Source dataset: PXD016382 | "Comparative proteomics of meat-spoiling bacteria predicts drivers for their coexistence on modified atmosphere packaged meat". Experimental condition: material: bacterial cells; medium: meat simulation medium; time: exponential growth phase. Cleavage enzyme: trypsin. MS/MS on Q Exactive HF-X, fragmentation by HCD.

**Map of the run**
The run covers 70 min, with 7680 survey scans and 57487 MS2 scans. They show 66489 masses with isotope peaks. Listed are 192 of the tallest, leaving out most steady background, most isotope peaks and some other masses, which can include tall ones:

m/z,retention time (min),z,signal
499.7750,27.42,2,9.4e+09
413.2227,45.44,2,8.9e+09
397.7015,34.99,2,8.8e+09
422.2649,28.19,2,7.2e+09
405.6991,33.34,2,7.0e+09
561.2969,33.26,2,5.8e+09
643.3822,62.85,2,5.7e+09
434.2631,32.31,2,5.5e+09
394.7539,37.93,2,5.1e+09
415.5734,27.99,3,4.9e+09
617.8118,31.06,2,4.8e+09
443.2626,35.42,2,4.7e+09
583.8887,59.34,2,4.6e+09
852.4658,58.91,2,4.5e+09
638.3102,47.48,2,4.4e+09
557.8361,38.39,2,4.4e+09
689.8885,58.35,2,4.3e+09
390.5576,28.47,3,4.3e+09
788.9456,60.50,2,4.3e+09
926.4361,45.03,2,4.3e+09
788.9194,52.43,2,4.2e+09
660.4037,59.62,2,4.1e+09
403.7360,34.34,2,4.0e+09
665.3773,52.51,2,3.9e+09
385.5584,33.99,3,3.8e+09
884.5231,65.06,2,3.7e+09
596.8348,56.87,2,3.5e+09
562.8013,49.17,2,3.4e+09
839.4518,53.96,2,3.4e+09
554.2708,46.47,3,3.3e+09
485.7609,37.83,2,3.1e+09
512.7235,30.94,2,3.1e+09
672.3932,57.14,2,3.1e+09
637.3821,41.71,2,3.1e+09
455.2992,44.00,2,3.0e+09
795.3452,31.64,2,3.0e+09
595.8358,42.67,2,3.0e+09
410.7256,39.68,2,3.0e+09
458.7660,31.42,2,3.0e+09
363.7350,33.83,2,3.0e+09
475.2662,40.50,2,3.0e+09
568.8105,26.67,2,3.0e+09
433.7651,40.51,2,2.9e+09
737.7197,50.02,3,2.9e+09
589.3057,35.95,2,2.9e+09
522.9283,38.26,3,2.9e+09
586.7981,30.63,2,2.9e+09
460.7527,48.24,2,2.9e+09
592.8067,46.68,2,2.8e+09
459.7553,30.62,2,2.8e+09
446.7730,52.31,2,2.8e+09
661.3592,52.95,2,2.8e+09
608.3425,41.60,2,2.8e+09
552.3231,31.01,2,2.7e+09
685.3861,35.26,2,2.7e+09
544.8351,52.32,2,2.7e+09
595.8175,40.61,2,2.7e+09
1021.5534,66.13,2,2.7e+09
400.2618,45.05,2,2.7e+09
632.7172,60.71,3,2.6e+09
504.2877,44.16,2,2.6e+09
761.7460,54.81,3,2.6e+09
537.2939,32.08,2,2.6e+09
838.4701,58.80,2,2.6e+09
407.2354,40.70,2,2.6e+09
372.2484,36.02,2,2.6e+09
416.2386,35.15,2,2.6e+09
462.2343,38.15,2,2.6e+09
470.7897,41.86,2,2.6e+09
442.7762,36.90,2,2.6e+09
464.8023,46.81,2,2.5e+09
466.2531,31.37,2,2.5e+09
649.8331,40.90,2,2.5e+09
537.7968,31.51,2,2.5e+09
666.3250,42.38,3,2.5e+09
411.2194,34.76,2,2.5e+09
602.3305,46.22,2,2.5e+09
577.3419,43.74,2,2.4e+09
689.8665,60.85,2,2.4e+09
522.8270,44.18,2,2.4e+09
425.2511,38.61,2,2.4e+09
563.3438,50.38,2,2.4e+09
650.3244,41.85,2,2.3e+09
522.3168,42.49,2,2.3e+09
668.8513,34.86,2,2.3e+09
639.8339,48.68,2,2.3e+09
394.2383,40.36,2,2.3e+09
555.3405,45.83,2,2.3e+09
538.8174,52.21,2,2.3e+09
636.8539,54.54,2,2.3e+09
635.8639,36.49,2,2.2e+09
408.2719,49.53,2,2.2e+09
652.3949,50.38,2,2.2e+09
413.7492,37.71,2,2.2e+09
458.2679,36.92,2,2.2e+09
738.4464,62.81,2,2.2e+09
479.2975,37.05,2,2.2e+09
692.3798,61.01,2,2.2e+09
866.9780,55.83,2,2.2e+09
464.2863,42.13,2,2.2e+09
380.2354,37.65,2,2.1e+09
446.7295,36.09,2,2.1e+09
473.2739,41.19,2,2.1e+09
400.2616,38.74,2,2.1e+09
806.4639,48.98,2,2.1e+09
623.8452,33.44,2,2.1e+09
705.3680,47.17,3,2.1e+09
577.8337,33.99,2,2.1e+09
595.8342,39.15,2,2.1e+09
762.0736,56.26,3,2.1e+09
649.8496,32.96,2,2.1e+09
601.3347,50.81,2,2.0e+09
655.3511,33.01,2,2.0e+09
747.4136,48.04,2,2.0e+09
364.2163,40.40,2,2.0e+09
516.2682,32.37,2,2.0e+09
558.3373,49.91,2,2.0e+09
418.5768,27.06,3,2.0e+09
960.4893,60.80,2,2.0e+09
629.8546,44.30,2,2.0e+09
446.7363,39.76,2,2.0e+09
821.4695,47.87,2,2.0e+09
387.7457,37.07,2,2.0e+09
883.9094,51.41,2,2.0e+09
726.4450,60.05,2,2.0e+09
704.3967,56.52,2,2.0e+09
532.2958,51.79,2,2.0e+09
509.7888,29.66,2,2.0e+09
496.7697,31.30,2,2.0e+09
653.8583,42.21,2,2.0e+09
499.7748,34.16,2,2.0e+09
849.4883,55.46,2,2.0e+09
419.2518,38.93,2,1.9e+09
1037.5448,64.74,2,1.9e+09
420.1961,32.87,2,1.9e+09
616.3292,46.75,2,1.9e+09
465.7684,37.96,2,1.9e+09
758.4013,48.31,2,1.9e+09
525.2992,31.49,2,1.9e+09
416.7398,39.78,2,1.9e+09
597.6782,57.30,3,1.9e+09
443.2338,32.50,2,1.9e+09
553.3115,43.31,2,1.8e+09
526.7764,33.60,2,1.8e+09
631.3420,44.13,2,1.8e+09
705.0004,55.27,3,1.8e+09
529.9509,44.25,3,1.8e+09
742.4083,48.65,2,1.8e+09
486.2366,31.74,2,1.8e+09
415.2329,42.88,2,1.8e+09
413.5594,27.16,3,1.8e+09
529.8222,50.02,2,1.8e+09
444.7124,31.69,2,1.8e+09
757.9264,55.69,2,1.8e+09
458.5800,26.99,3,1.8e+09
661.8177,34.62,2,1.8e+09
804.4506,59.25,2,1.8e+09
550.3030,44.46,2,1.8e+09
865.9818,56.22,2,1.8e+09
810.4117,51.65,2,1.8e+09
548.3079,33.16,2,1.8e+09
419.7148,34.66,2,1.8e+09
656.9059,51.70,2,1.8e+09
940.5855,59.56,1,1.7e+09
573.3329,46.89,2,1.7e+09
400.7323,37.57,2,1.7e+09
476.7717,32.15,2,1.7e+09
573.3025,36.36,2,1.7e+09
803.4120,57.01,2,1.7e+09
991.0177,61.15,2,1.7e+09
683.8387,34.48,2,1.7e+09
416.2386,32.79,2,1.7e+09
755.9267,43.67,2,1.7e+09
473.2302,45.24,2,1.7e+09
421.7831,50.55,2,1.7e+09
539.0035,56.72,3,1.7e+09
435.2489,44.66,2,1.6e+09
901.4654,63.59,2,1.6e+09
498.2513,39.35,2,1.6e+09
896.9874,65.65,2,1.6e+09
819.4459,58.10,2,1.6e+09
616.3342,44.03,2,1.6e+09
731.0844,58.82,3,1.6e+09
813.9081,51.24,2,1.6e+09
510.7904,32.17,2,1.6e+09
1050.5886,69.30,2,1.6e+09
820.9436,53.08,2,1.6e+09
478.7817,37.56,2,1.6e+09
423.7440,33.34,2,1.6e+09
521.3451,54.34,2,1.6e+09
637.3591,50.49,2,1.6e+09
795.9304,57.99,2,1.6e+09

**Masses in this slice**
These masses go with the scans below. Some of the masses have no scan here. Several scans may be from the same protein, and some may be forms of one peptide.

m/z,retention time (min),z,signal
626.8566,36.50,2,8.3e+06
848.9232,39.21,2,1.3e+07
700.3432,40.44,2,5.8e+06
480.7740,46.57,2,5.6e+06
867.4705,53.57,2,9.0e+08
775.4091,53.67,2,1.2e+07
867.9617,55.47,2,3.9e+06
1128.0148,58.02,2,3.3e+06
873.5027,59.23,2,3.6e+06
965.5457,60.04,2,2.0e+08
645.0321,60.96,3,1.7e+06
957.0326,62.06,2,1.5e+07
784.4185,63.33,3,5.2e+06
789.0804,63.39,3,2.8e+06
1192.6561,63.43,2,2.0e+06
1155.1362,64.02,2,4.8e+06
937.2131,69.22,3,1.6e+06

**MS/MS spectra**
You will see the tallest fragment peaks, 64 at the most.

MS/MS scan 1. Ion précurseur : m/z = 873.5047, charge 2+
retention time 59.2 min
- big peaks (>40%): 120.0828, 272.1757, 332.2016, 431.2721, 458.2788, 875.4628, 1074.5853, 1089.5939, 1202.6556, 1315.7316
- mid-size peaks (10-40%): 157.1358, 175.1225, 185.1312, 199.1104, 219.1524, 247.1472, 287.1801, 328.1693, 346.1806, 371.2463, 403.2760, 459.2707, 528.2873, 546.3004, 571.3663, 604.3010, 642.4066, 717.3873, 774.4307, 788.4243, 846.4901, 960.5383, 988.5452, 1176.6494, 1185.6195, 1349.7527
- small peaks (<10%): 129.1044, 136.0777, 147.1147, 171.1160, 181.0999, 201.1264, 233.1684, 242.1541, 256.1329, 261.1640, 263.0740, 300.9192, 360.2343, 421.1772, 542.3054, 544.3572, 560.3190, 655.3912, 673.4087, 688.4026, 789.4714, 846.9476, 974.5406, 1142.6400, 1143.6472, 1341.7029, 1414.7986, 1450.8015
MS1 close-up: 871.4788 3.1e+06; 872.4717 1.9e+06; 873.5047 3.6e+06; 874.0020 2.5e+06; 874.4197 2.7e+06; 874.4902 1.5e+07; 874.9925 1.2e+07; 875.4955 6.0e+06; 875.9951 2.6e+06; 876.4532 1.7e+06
Possible sequences:
- AIFVIQNNGFAISVPR (prob. 99%)
Source protein: Pyruvate dehydrogenase E1 component subunit alpha (pdhA, A0A1D2LH44)
Fragment matches:
175.1225	y1
272.1757	y2
371.2463	y3
458.2788	y4
571.3663	y5
642.4066	y6
789.4714	y7
846.4901	y8
960.5383	y9
1074.5853	y10
1202.6556	y11
1315.7316	y12
1414.7986	y13
185.1312	b2
332.2016	b3
431.2721	b4
544.3572	b5
1185.6195	y11-NH3
655.3912	b6-NH3
157.1358	a2
403.2760	a4
201.1264	int(IS)
219.1524	int(FV-CO)
233.1684	int(IF-CO)
242.1541	int(IQ)
247.1472	int(FV)
261.1640	int(IF)
360.2343	int(IFV)
120.0828	immonium F

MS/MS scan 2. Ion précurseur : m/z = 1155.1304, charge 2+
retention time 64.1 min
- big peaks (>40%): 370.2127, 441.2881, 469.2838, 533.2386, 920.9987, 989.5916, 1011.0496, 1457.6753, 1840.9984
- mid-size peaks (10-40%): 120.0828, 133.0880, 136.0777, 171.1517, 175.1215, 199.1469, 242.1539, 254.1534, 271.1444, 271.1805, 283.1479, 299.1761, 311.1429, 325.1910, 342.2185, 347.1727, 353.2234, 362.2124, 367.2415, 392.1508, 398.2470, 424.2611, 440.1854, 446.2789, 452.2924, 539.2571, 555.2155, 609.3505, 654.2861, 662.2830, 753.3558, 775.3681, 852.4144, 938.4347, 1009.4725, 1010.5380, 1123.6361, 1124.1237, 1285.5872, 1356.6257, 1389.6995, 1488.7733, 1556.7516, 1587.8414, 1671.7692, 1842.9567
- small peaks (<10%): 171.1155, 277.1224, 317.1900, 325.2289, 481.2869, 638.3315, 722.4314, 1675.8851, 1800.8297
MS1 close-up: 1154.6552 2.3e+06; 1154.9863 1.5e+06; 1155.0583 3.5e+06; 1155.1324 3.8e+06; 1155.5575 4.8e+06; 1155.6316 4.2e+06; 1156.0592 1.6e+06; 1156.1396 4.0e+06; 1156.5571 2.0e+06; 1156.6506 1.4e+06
Possible sequences:
- AVAAGVPGVVVD(-18.01)GMDPLAVYAVTR (prob. 20%)
- AVAAGVPGVVVDGMD(-18.01)PLAVYAVTR (prob. 20%)
- none of these (prob. 60%)
Too few site-determining ions to place the modification firmly.
Source protein: Pyruvate dehydrogenase E1 component subunit alpha (pdhA, A0A1D2LH44), if the peptide is right
Fragment matches, assuming the first:
175.1215	y1
446.2789	y4
609.3505	y5
989.5916	y9
1389.6995	y13
1488.7733	y14
1587.8414	y15
1840.9984	y18
920.9987	y18++
171.1155	b2
242.1539	b3
370.2127	b5
469.2838	b6
722.4314	b9
638.3315	y12-NH3++
342.2185	a5
441.2881	a6
254.1534	int(GVP)
299.1761	int(VAAG)
325.1910	int(AGVP)
353.2234	int(VPGV)
452.2924	int(PGVVV)
136.0777	immonium Y

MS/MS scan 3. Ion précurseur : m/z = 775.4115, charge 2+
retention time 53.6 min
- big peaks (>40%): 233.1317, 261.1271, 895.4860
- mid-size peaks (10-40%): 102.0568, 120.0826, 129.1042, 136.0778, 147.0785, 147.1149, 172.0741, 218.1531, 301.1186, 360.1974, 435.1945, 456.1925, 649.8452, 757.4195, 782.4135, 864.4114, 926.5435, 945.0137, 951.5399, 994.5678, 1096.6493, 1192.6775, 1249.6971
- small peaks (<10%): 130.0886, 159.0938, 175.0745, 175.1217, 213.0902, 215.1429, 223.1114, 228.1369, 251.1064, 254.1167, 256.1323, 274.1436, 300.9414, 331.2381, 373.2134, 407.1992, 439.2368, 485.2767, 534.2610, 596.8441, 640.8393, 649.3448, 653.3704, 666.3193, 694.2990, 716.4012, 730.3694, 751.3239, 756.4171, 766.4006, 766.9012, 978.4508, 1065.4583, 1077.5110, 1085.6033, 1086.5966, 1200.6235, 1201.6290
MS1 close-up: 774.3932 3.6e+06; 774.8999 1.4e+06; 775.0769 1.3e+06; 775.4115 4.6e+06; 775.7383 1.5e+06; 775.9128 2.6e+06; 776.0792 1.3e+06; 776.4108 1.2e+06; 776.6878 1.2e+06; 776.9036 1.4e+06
Possible sequences:
- NGEGPTVIETLTYR (prob. 99%)
Source protein: Pyruvate dehydrogenase E1 component subunit alpha (pdhA, A0A1D2LH44)
Fragment matches:
175.1217	y1
439.2368	y3
653.3704	y5
782.4135	y6
994.5678	y8
1192.6775	y10
596.8441	y10++
1249.6971	y11
172.0741	b2
301.1186	b3
766.4006	parent-H2O++
766.9012	parent-NH3++
256.1323	int(GPT)
102.0568	immonium E
136.0778	immonium Y

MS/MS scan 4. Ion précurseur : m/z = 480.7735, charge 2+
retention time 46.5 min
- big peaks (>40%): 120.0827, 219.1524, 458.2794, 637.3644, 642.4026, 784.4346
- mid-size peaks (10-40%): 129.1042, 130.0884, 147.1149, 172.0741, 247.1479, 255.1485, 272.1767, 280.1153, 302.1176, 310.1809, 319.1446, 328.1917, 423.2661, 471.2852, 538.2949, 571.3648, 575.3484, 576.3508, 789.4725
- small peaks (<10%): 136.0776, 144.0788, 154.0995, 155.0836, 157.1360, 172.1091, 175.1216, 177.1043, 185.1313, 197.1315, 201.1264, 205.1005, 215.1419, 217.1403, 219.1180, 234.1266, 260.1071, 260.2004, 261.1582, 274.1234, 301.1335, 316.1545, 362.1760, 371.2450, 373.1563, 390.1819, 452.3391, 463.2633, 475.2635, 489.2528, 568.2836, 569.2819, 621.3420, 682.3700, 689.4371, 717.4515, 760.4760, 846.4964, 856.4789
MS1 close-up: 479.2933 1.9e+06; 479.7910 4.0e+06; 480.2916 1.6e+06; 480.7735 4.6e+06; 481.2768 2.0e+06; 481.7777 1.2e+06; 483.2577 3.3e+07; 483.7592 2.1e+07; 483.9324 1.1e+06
Against scan 1, the neutral mass is about 785.46 Da lighter. The peaks in common include that scan's y1, y2, y3, y4, y5, y6, y7 and y8.
Possible sequences:
- NGFAISVPR (prob. 99%)
Source protein: Pyruvate dehydrogenase E1 component subunit alpha (pdhA, A0A1D2LH44)
Fragment matches:
175.1216	y1
272.1767	y2
371.2450	y3
458.2794	y4
571.3648	y5
642.4026	y6
789.4725	y7
846.4964	y8
172.0741	b2
319.1446	b3
390.1819	b4
255.1485	y2-NH3
301.1335	b3-H2O
302.1176	b3-NH3
373.1563	b4-NH3
144.0788	a2
157.1360	int(AI-CO)
177.1043	int(GF-CO)
185.1313	int(AI)
197.1315	int(VP)
201.1264	int(IS)
205.1005	int(GF)
219.1180	int(FA)
120.0827	immonium F

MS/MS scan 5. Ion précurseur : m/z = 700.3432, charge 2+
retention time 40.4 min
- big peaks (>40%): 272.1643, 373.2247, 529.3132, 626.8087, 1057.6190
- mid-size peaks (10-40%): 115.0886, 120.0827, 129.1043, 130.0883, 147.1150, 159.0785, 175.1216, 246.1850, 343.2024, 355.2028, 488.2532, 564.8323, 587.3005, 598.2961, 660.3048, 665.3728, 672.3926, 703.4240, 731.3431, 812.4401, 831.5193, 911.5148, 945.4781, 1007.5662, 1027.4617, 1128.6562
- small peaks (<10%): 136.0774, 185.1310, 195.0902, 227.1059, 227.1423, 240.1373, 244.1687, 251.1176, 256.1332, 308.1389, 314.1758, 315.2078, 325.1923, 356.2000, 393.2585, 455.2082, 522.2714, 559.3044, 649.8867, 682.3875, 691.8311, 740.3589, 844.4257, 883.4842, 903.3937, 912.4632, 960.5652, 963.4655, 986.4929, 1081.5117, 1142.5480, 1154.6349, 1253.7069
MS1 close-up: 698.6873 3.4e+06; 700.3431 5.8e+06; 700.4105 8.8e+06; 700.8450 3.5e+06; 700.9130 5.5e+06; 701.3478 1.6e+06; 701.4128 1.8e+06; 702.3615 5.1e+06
Possible sequences:
- FGPH(+15.99)TLAGDDPTR (prob. 60%)
- FGP(+15.99)HTLAGDDPTR (prob. 15%)
- none of these (prob. 25%)
Too few site-determining ions to place the modification firmly.
Source protein: Pyruvate dehydrogenase E1 component subunit alpha (pdhA, A0A1D2LH44), if the peptide is right
Fragment matches, assuming the first:
175.1216	y1
373.2247	y3
488.2532	y4
660.3048	y6
731.3431	y7
844.4257	y8
945.4781	y9
598.2961	y11++
626.8087	y12++
455.2082	b4
1027.4617	b10
356.2000	y3-NH3
1081.5117	y10-NH3
691.8311	parent-NH3++
308.1389	int(GPH(+15.99))
343.2024	int(TLAG)
120.0827	immonium F

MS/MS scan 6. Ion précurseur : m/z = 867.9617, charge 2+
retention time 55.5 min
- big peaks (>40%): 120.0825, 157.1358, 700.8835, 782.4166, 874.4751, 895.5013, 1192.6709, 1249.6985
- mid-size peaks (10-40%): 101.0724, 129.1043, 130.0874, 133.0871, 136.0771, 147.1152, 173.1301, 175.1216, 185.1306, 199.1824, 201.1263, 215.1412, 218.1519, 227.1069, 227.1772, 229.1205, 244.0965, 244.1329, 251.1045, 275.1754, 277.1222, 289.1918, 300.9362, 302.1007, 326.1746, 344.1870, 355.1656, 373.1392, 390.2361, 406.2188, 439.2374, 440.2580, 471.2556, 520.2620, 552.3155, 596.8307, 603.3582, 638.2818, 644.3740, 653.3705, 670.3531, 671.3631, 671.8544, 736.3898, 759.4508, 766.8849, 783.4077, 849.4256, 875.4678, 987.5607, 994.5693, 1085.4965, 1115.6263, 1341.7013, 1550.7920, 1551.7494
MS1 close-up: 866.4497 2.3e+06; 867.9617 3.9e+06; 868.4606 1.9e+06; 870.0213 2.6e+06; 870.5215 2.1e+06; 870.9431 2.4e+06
Against scan 3, this peptide measures about 185.10 Da heavier. Recurring here: that scan's y1, y3, y5, y6, y8, y10 and y11.
Possible sequences:
- AIN(+0.98)GEGPTVIETLTYR (prob. 98%)
Source protein: Pyruvate dehydrogenase E1 component subunit alpha (pdhA, A0A1D2LH44)
Fragment matches:
175.1216	y1
439.2374	y3
552.3155	y4
653.3705	y5
782.4166	y6
895.5013	y7
994.5693	y8
1192.6709	y10
1249.6985	y11
1550.7920	y14
185.1306	b2
766.8849	y14-H2O++
157.1358	a2
244.0965	int(GEG)
302.1007	int(N(+0.98)GE)
326.1746	int(IET-H2O)
344.1870	int(IET)
136.0771	immonium Y

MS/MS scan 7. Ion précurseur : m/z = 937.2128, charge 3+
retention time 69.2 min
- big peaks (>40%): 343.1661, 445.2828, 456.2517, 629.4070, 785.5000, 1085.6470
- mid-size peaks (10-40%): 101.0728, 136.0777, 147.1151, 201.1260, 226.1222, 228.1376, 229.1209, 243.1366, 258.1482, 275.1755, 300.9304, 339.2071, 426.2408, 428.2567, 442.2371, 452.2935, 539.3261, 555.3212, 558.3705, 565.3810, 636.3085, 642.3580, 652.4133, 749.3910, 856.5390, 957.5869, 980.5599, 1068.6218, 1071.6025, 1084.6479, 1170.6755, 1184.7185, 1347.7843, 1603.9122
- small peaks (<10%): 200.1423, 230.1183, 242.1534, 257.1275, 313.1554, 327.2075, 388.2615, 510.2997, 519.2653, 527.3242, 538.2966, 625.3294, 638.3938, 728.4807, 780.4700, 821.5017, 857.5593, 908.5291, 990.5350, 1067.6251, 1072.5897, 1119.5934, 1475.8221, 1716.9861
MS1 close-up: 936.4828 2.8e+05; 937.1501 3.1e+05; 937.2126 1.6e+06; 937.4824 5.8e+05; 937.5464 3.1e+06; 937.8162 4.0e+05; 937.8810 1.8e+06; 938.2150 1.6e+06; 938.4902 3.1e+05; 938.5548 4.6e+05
Possible sequences:
- DLNLVSPQIIIGAQYVQTAGVALGIQK (prob. 99%)
Source protein: Pyruvate dehydrogenase E1 component subunit alpha (pdhA, A0A1D2LH44)
Fragment matches:
147.1151	y1
275.1755	y2
388.2615	y3
445.2828	y4
558.3705	y5
629.4070	y6
728.4807	y7
785.5000	y8
856.5390	y9
957.5869	y10
1085.6470	y11
1184.7185	y12
1347.7843	y13
1603.9122	y16
1716.9861	y17
1084.6479	y21++
229.1209	b2
343.1661	b3
456.2517	b4
555.3212	b5
642.3580	b6
980.5599	b9
258.1482	y2-NH3
428.2567	y4-NH3
1068.6218	y11-NH3
538.2966	b5-NH3
625.3294	b6-NH3
201.1260	a2
527.3242	a5
200.1423	int(LN-CO)
226.1222	int(PQ)
228.1376	int(LN)
230.1183	int(QT)
242.1534	int(QI)
257.1275	int(GAQ)
313.1554	int(SPQ)
327.2075	int(NLV)
339.2071	int(PQI)
426.2408	int(SPQI)
452.2935	int(PQII)
519.2653	int(QYVQ)
565.3810	int(PQIII)
101.0728	immonium Q
136.0777	immonium Y

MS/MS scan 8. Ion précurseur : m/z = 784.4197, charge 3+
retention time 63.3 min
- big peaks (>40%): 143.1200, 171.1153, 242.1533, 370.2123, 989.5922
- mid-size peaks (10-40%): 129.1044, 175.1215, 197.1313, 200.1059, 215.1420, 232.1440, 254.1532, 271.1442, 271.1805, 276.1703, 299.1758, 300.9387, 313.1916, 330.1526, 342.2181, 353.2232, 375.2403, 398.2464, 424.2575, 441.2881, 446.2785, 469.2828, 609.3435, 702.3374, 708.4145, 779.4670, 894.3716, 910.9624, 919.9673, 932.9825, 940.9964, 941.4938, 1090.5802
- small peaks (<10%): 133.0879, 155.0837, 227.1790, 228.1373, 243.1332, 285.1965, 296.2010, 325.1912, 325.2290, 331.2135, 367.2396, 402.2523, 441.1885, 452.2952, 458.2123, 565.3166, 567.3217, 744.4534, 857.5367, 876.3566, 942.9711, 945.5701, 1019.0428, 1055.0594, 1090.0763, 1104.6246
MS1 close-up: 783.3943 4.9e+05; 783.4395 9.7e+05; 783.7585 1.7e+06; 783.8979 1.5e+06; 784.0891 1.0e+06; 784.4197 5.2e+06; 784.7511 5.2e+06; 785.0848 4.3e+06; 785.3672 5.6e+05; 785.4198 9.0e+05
Possible sequences:
- AVAAGVPGVVVDGMDPLAVYAVTR and an aluminium ion in place of three protons (+23.958 Da), position not fixed by the fragments (prob. 90%)
Source protein: Pyruvate dehydrogenase E1 component subunit alpha (pdhA, A0A1D2LH44)
Fragment matches:
175.1215	y1
276.1703	y2
375.2403	y3
446.2785	y4
609.3435	y5
708.4145	y6
989.5922	y9
1104.6246	y10
171.1153	b2
242.1533	b3
313.1916	b4
370.2123	b5
469.2828	b6
932.9825	y18-H2O++
143.1200	a2
285.1965	a4
342.2181	a5
441.2881	a6
155.0837	int(PG)
197.1313	int(VP)
200.1059	int(AAG)
228.1373	int(AGV)
254.1532	int(GVP)
299.1758	int(VAAG)
325.1912	int(AGVP)
353.2232	int(VPGV)
452.2952	int(PGVVV)

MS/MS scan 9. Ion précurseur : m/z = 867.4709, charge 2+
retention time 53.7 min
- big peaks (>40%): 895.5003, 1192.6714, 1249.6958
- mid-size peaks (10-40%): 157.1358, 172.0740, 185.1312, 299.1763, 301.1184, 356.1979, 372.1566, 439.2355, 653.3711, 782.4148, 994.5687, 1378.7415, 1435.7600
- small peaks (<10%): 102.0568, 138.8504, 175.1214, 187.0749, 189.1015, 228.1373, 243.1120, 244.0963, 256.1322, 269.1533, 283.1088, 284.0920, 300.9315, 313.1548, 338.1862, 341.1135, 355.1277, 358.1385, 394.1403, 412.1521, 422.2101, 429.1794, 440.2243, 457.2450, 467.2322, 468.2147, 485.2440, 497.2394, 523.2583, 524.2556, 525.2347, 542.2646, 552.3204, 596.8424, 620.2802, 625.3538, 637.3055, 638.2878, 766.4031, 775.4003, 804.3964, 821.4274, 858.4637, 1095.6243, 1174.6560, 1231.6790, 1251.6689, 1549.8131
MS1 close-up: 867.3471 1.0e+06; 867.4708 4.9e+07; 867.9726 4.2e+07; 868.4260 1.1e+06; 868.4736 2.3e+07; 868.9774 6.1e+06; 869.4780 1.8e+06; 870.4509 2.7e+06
Against scan 6, the neutral mass is about 0.98 Da lighter. Recurring here: that scan's y3, y4, y5, y6, y7, y8, y10 and y11. Shifted by that mass: scan 6's y14 to 1549.8131.
Possible sequences:
- AINGEGPTVIETLTYR (prob. 99%)
Source protein: Pyruvate dehydrogenase E1 component subunit alpha (pdhA, A0A1D2LH44)
Fragment matches:
175.1214	y1
338.1862	y2
439.2355	y3
552.3204	y4
653.3711	y5
782.4148	y6
895.5003	y7
994.5687	y8
1095.6243	y9
1192.6714	y10
596.8424	y10++
1249.6958	y11
625.3538	y11++
1378.7415	y12
1435.7600	y13
1549.8131	y14
775.4003	y14++
185.1312	b2
299.1763	b3
356.1979	b4
485.2440	b5
542.2646	b6
422.2101	y3-NH3
1174.6560	y10-H2O
1231.6790	y11-H2O
766.4031	y14-H2O++
467.2322	b5-H2O
468.2147	b5-NH3
524.2556	b6-H2O
525.2347	b6-NH3
821.4274	b9-H2O
157.1358	a2
457.2450	a5
858.4637	parent-H2O++
172.0740	int(NG)
187.0749	int(GE)
228.1373	int(IN)
244.0963	int(GEG)
256.1322	int(GPT)
283.1088	int(NGE-H2O)
301.1184	int(NGE)
358.1385	int(NGEG)
102.0568	immonium E

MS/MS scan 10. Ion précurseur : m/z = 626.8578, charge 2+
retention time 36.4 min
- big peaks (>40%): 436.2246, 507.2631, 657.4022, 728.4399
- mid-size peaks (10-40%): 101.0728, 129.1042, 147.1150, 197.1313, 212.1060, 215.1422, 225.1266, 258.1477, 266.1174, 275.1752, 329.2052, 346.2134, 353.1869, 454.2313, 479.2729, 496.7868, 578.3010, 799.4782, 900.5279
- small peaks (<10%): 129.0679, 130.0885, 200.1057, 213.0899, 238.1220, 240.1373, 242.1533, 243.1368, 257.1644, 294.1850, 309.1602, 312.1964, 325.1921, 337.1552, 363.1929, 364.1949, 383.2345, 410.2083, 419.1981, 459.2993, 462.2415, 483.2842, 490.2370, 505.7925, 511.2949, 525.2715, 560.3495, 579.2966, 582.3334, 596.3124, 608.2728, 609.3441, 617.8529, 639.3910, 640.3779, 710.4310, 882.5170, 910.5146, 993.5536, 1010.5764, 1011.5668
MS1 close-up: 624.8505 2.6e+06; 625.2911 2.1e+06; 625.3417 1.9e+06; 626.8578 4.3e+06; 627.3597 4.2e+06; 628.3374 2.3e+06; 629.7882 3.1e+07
Possible sequences:
- (-18.01)-ELQTAAPTLAQK (prob. 70%)
- none of these (prob. 30%)
Source protein: Pyruvate dehydrogenase E1 component subunit alpha (pdhA, A0A1D2LH44), if the peptide is right
Fragment matches:
147.1150	y1
275.1752	y2
346.2134	y3
459.2993	y4
560.3495	y5
657.4022	y6
329.2052	y6++
728.4399	y7
799.4782	y8
900.5279	y9
225.1266	b2
353.1869	b3
454.2313	b4
525.2715	b5
596.3124	b6
129.1042	y1-H2O
130.0885	y1-NH3
257.1644	y2-H2O
258.1477	y2-NH3
639.3910	y6-H2O
640.3779	y6-NH3
710.4310	y7-H2O
882.5170	y9-H2O
1010.5764	y10-H2O
1011.5668	y10-NH3
505.7925	y10-H2O++
436.2246	b4-H2O
507.2631	b5-H2O
578.3010	b6-H2O
197.1313	a2
325.1921	a3
617.8529	parent-H2O++
200.1057	int(AQ)
215.1422	int(TL)
240.1373	int(AAP)
242.1533	int(LQ)
294.1850	int(PTL-H2O)
312.1964	int(PTL)
383.2345	int(APTL)
511.2949	int(PTLAQ)
101.0728	immonium Q

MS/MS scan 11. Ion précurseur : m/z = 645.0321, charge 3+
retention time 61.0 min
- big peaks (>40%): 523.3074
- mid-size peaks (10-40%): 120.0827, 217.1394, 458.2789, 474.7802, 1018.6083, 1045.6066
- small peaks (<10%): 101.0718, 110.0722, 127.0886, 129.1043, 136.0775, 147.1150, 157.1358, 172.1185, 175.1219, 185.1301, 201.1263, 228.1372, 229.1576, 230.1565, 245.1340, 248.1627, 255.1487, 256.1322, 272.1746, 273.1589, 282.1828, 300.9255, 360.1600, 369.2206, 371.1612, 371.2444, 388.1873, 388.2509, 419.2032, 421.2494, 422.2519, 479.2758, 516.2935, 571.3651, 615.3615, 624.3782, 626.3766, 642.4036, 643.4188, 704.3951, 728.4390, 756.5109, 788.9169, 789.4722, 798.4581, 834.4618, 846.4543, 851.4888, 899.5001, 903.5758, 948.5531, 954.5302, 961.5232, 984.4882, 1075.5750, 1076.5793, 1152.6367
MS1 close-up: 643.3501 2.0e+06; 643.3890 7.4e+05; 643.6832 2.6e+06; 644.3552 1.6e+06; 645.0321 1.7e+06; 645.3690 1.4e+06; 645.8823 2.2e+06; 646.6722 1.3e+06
Possible sequences:
- SPAIFVIQNN(+0.98)GFAISVPR picked at isotope +2 (prob. 90%)
Source protein: Pyruvate dehydrogenase E1 component subunit alpha (pdhA, A0A1D2LH44)
Fragment matches:
175.1219	y1
272.1746	y2
371.2444	y3
458.2789	y4
571.3651	y5
642.4036	y6
789.4722	y7
961.5232	y9
1075.5750	y10
256.1322	b3
369.2206	b4
516.2935	b5
615.3615	b6
728.4390	b7
255.1487	y2-NH3
228.1372	a3
282.1828	int(PAI)
101.0718	immonium Q
120.0827	immonium F
1076.5793	y10 iso1

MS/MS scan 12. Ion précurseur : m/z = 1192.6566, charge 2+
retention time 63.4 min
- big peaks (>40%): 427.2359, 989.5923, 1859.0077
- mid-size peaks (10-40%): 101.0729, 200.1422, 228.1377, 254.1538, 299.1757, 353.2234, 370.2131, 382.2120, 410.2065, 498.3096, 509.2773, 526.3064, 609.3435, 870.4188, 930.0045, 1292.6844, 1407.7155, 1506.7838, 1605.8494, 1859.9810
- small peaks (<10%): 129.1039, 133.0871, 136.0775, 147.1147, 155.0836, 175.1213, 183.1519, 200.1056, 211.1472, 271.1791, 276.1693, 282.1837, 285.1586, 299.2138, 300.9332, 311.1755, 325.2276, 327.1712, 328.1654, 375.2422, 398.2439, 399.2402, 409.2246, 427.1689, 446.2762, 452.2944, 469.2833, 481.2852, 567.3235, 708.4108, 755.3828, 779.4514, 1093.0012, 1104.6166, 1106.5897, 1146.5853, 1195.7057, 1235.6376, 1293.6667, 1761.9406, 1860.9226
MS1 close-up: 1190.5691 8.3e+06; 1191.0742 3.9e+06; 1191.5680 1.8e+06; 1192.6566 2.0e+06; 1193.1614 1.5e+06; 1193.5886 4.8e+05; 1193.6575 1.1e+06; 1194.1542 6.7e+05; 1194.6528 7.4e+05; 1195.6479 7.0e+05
Relative to scan 8, this peptide measures about 33.06 Da heavier. The peaks in common include that scan's y1, y2, y3, y4, y5, y6, y9 and y10.
Possible sequences:
- (+57.02)-AVAAGVPGVVVDGMDPLAVYAVTR (prob. 75%)
- none of these (prob. 25%)
Source protein: Pyruvate dehydrogenase E1 component subunit alpha (pdhA, A0A1D2LH44), if the peptide is right
Fragment matches:
175.1213	y1
276.1693	y2
375.2422	y3
446.2762	y4
609.3435	y5
708.4108	y6
989.5923	y9
1104.6166	y10
1292.6844	y12
1407.7155	y13
1506.7838	y14
1761.9406	y17
1859.0077	y18
930.0045	y18++
228.1377	b2
299.1757	b3
370.2131	b4
427.2359	b5
526.3064	b6
779.4514	b9
1605.8494	b17
409.2246	b5-H2O
101.0729	a1
200.1422	a2
271.1791	a3
399.2402	a5
498.3096	a6
155.0836	int(PG)
183.1519	int(PL-CO)
200.1056	int(AAG)
211.1472	int(PL)
254.1538	int(GVP)
282.1837	int(PLA)
311.1755	int(GVPG)
353.2234	int(VPGV)
452.2944	int(PGVVV)
567.3235	int(PGVVVD)
136.0775	immonium Y

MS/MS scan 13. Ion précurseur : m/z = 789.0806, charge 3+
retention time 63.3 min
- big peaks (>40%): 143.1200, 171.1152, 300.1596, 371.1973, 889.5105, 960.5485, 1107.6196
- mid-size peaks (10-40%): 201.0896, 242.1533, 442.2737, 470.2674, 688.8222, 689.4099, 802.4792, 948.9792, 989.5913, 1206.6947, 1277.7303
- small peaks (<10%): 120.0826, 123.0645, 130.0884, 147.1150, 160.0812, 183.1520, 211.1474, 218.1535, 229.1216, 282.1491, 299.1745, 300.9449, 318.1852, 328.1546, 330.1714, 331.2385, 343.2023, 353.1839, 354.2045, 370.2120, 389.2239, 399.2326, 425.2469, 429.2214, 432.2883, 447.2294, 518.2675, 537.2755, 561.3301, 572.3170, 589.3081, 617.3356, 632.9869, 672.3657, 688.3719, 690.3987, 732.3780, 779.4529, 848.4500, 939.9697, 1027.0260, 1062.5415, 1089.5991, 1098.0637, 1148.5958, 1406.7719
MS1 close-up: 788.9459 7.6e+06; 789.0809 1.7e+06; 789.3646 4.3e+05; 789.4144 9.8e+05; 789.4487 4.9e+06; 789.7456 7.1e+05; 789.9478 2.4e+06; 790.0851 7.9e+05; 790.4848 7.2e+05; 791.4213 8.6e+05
Possible sequences:
- AVAAGVPGVVVDGMDPLAVYAVTR + a calcium ion in place of two protons (+37.947 Da) (site open) (prob. 40%)
- none of these (prob. 60%)
Source protein: Pyruvate dehydrogenase E1 component subunit alpha (pdhA, A0A1D2LH44), if the peptide is right
Fragment matches:
779.4529	y7
989.5913	y9
948.9792	y18++
1027.0260	y20++
1062.5415	y21++
1098.0637	y22++
732.3780	y22+++
171.1152	b2
242.1533	b3
370.2120	b5
690.3987	y6-H2O
939.9697	y18-H2O++
143.1200	a2
299.1745	int(VAAG)

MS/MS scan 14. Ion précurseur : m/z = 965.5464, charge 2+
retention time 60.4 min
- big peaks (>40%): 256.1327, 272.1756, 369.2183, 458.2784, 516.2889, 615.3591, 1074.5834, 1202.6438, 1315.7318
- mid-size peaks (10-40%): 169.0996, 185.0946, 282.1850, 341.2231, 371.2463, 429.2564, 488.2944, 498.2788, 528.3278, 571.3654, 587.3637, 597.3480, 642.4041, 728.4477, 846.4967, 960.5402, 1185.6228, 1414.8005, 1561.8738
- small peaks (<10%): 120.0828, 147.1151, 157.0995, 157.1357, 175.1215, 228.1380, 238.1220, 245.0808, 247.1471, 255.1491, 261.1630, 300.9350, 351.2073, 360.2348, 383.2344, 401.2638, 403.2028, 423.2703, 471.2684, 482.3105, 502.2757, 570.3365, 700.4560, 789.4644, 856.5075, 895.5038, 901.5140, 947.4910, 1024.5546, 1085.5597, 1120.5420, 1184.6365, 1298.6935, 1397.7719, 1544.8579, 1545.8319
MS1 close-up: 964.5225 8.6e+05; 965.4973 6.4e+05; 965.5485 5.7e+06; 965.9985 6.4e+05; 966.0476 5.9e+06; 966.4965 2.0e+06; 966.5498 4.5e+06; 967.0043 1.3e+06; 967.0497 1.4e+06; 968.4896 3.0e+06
Against scan 1, this peptide measures about 184.08 Da heavier. Recurring here: scan 1's y5, y6, y8, y9, y10, y11, y12 and y13. Shifted by that mass: scan 1's b2 to 369.2183 (b4 here), b3 to 516.2889 (b5 here), b4 to 615.3591 (b6 here), b5 to 728.4477 (b7 here).
Possible sequences:
- SPAIFVIQNNGFAISVPR (prob. 99%)
Source protein: Pyruvate dehydrogenase E1 component subunit alpha (pdhA, A0A1D2LH44)
Fragment matches:
175.1215	y1
272.1756	y2
371.2463	y3
458.2784	y4
571.3654	y5
642.4041	y6
846.4967	y8
960.5402	y9
1074.5834	y10
1202.6438	y11
1315.7318	y12
1414.8005	y13
1561.8738	y14
185.0946	b2
256.1327	b3
369.2183	b4
516.2889	b5
615.3591	b6
728.4477	b7
856.5075	b8
255.1491	y2-NH3
1184.6365	y11-H2O
1185.6228	y11-NH3
1298.6935	y12-NH3
1397.7719	y13-NH3
1544.8579	y14-NH3
238.1220	b3-H2O
351.2073	b4-H2O
498.2788	b5-H2O
597.3480	b6-H2O
157.0995	a2
228.1380	a3
341.2231	a4
488.2944	a5
587.3637	a6
169.0996	int(PA)
247.1471	int(FV)
261.1630	int(IF)
282.1850	int(PAI)
360.2348	int(IFV)
429.2564	int(PAIF)
528.3278	int(PAIFV)
120.0828	immonium F

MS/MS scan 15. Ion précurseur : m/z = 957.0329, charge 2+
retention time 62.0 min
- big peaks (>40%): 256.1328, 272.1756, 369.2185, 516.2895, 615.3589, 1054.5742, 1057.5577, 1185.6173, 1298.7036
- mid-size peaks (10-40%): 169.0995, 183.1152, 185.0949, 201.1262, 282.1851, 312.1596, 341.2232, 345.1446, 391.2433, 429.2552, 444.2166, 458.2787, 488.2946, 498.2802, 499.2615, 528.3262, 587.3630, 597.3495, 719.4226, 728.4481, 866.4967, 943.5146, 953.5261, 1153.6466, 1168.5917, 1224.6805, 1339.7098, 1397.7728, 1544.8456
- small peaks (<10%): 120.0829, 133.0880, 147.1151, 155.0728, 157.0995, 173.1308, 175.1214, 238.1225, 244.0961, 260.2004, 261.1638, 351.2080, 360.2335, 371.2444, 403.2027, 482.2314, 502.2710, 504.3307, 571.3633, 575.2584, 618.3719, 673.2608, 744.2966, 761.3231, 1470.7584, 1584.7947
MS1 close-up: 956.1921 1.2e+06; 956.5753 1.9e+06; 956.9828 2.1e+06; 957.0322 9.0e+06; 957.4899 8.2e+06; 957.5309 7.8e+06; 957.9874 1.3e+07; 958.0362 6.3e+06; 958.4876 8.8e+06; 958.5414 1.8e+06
Compared with scan 14, this peptide measures about 17.03 Da lighter. Recurring here: that scan's b5, b6, b7, y1, y2, y3, y4 and y5. Moved by the same mass: scan 14's y9 to 943.5146, y10 to 1057.5577, y11 to 1185.6173, y12 to 1298.7036, y13 to 1397.7728.
Possible sequences:
- SPAIFVIQNN(-17.03)GFAISVPR (prob. 65%)
- SPAIFVIQN(-17.03)NGFAISVPR (prob. 5%)
- none of these (prob. 30%)
Too few site-determining ions to place the modification firmly.
Source protein: Pyruvate dehydrogenase E1 component subunit alpha (pdhA, A0A1D2LH44), if the peptide is right
Fragment matches, assuming the first:
175.1214	y1
272.1756	y2
371.2444	y3
458.2787	y4
571.3633	y5
943.5146	y9
1057.5577	y10
1185.6173	y11
1298.7036	y12
1397.7728	y13
1544.8456	y14
185.0949	b2
256.1328	b3
369.2185	b4
516.2895	b5
615.3589	b6
728.4481	b7
1168.5917	y11-NH3
238.1225	b3-H2O
351.2080	b4-H2O
498.2802	b5-H2O
597.3495	b6-H2O
953.5261	b9-NH3
157.0995	a2
341.2232	a4
488.2946	a5
587.3630	a6
169.0995	int(PA)
173.1308	int(IS-CO)
183.1152	int(IS-H2O)
201.1262	int(IS)
261.1638	int(IF)
282.1851	int(PAI)
360.2335	int(IFV)
429.2552	int(PAIF)
528.3262	int(PAIFV)
120.0829	immonium F

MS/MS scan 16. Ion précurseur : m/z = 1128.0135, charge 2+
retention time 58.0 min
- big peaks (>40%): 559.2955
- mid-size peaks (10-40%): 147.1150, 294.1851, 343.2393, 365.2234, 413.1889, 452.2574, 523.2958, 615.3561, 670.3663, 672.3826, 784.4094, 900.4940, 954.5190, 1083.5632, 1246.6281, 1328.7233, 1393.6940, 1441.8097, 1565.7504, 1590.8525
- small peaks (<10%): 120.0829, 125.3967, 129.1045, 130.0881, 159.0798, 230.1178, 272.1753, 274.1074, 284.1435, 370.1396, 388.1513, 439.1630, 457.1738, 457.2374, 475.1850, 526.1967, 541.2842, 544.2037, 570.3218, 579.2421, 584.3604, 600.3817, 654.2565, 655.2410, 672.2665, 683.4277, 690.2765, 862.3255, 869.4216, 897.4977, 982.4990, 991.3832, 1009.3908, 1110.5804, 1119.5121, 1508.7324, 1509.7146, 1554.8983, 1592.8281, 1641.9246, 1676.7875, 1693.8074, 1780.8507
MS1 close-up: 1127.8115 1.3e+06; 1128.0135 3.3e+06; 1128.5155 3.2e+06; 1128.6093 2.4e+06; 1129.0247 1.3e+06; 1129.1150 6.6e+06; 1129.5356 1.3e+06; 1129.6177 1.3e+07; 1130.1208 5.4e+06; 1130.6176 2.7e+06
Possible sequences:
- TGDGGSSQGDFYEGINFASAFK (prob. 99%)
Source protein: Pyruvate dehydrogenase E1 component subunit alpha (pdhA, A0A1D2LH44)
Fragment matches:
147.1150	y1
294.1851	y2
365.2234	y3
452.2574	y4
523.2958	y5
670.3663	y6
784.4094	y7
897.4977	y8
954.5190	y9
1083.5632	y10
1246.6281	y11
1393.6940	y12
1508.7324	y13
1565.7504	y14
1693.8074	y15
1780.8507	y16
159.0798	b2
274.1074	b3
388.1513	b5
475.1850	b6
690.2765	b8
862.3255	b10
129.1045	y1-H2O
130.0881	y1-NH3
1676.7875	y15-NH3
370.1396	b5-H2O
457.1738	b6-H2O
544.2037	b7-H2O
672.2665	b8-H2O
991.3832	b11-H2O
230.1178	int(ASA)
120.0829	immonium F

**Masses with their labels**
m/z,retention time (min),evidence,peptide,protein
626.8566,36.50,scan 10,(-18.01)-ELQTAAPTLAQK (uncertain),"pdhA, if the peptide is right"
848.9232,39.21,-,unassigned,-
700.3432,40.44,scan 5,FGPH(+15.99)TLAGDDPTR (uncertain),"pdhA, if the peptide is right"
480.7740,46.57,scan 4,NGFAISVPR,pdhA
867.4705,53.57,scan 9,AINGEGPTVIETLTYR,pdhA
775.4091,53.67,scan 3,NGEGPTVIETLTYR,pdhA
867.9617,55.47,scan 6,AIN(+0.98)GEGPTVIETLTYR,pdhA
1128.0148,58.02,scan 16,TGDGGSSQGDFYEGINFASAFK,pdhA
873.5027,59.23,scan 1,AIFVIQNNGFAISVPR,pdhA
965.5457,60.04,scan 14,SPAIFVIQNNGFAISVPR,pdhA
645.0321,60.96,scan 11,SPAIFVIQNN(+0.98)GFAISVPR picked at isotope +2,pdhA
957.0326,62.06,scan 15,SPAIFVIQNN(-17.03)GFAISVPR (uncertain),"pdhA, if the peptide is right"
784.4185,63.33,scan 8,"AVAAGVPGVVVDGMDPLAVYAVTR plus an aluminium ion in place of three protons (+23.958 Da), site not determined",pdhA
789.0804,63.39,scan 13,AVAAGVPGVVVDGMDPLAVYAVTR with a calcium ion in place of two protons (+37.947 Da) (unlocalised) (only a guess),"pdhA, if the peptide is right"
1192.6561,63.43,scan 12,(+57.02)-AVAAGVPGVVVDGMDPLAVYAVTR (uncertain),"pdhA, if the peptide is right"
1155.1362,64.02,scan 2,AVAAGVPGVVVD(-18.01)GMDPLAVYAVTR (only a guess),"pdhA, if the peptide is right"
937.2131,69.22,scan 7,DLNLVSPQIIIGAQYVQTAGVALGIQK,pdhA

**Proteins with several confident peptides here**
- Scans 1, 3, 4, 6, 7, 8, 9, 11, 14 and 16: 8 peptides of Pyruvate dehydrogenase E1 component subunit alpha (pdhA, A0A1D2LH44). These scans cover residues 137-163, 174-213, 226-249 and 255-270 of its 371 residues. Scans 2, 5, 10, 12, 13 and 15 may belong here too.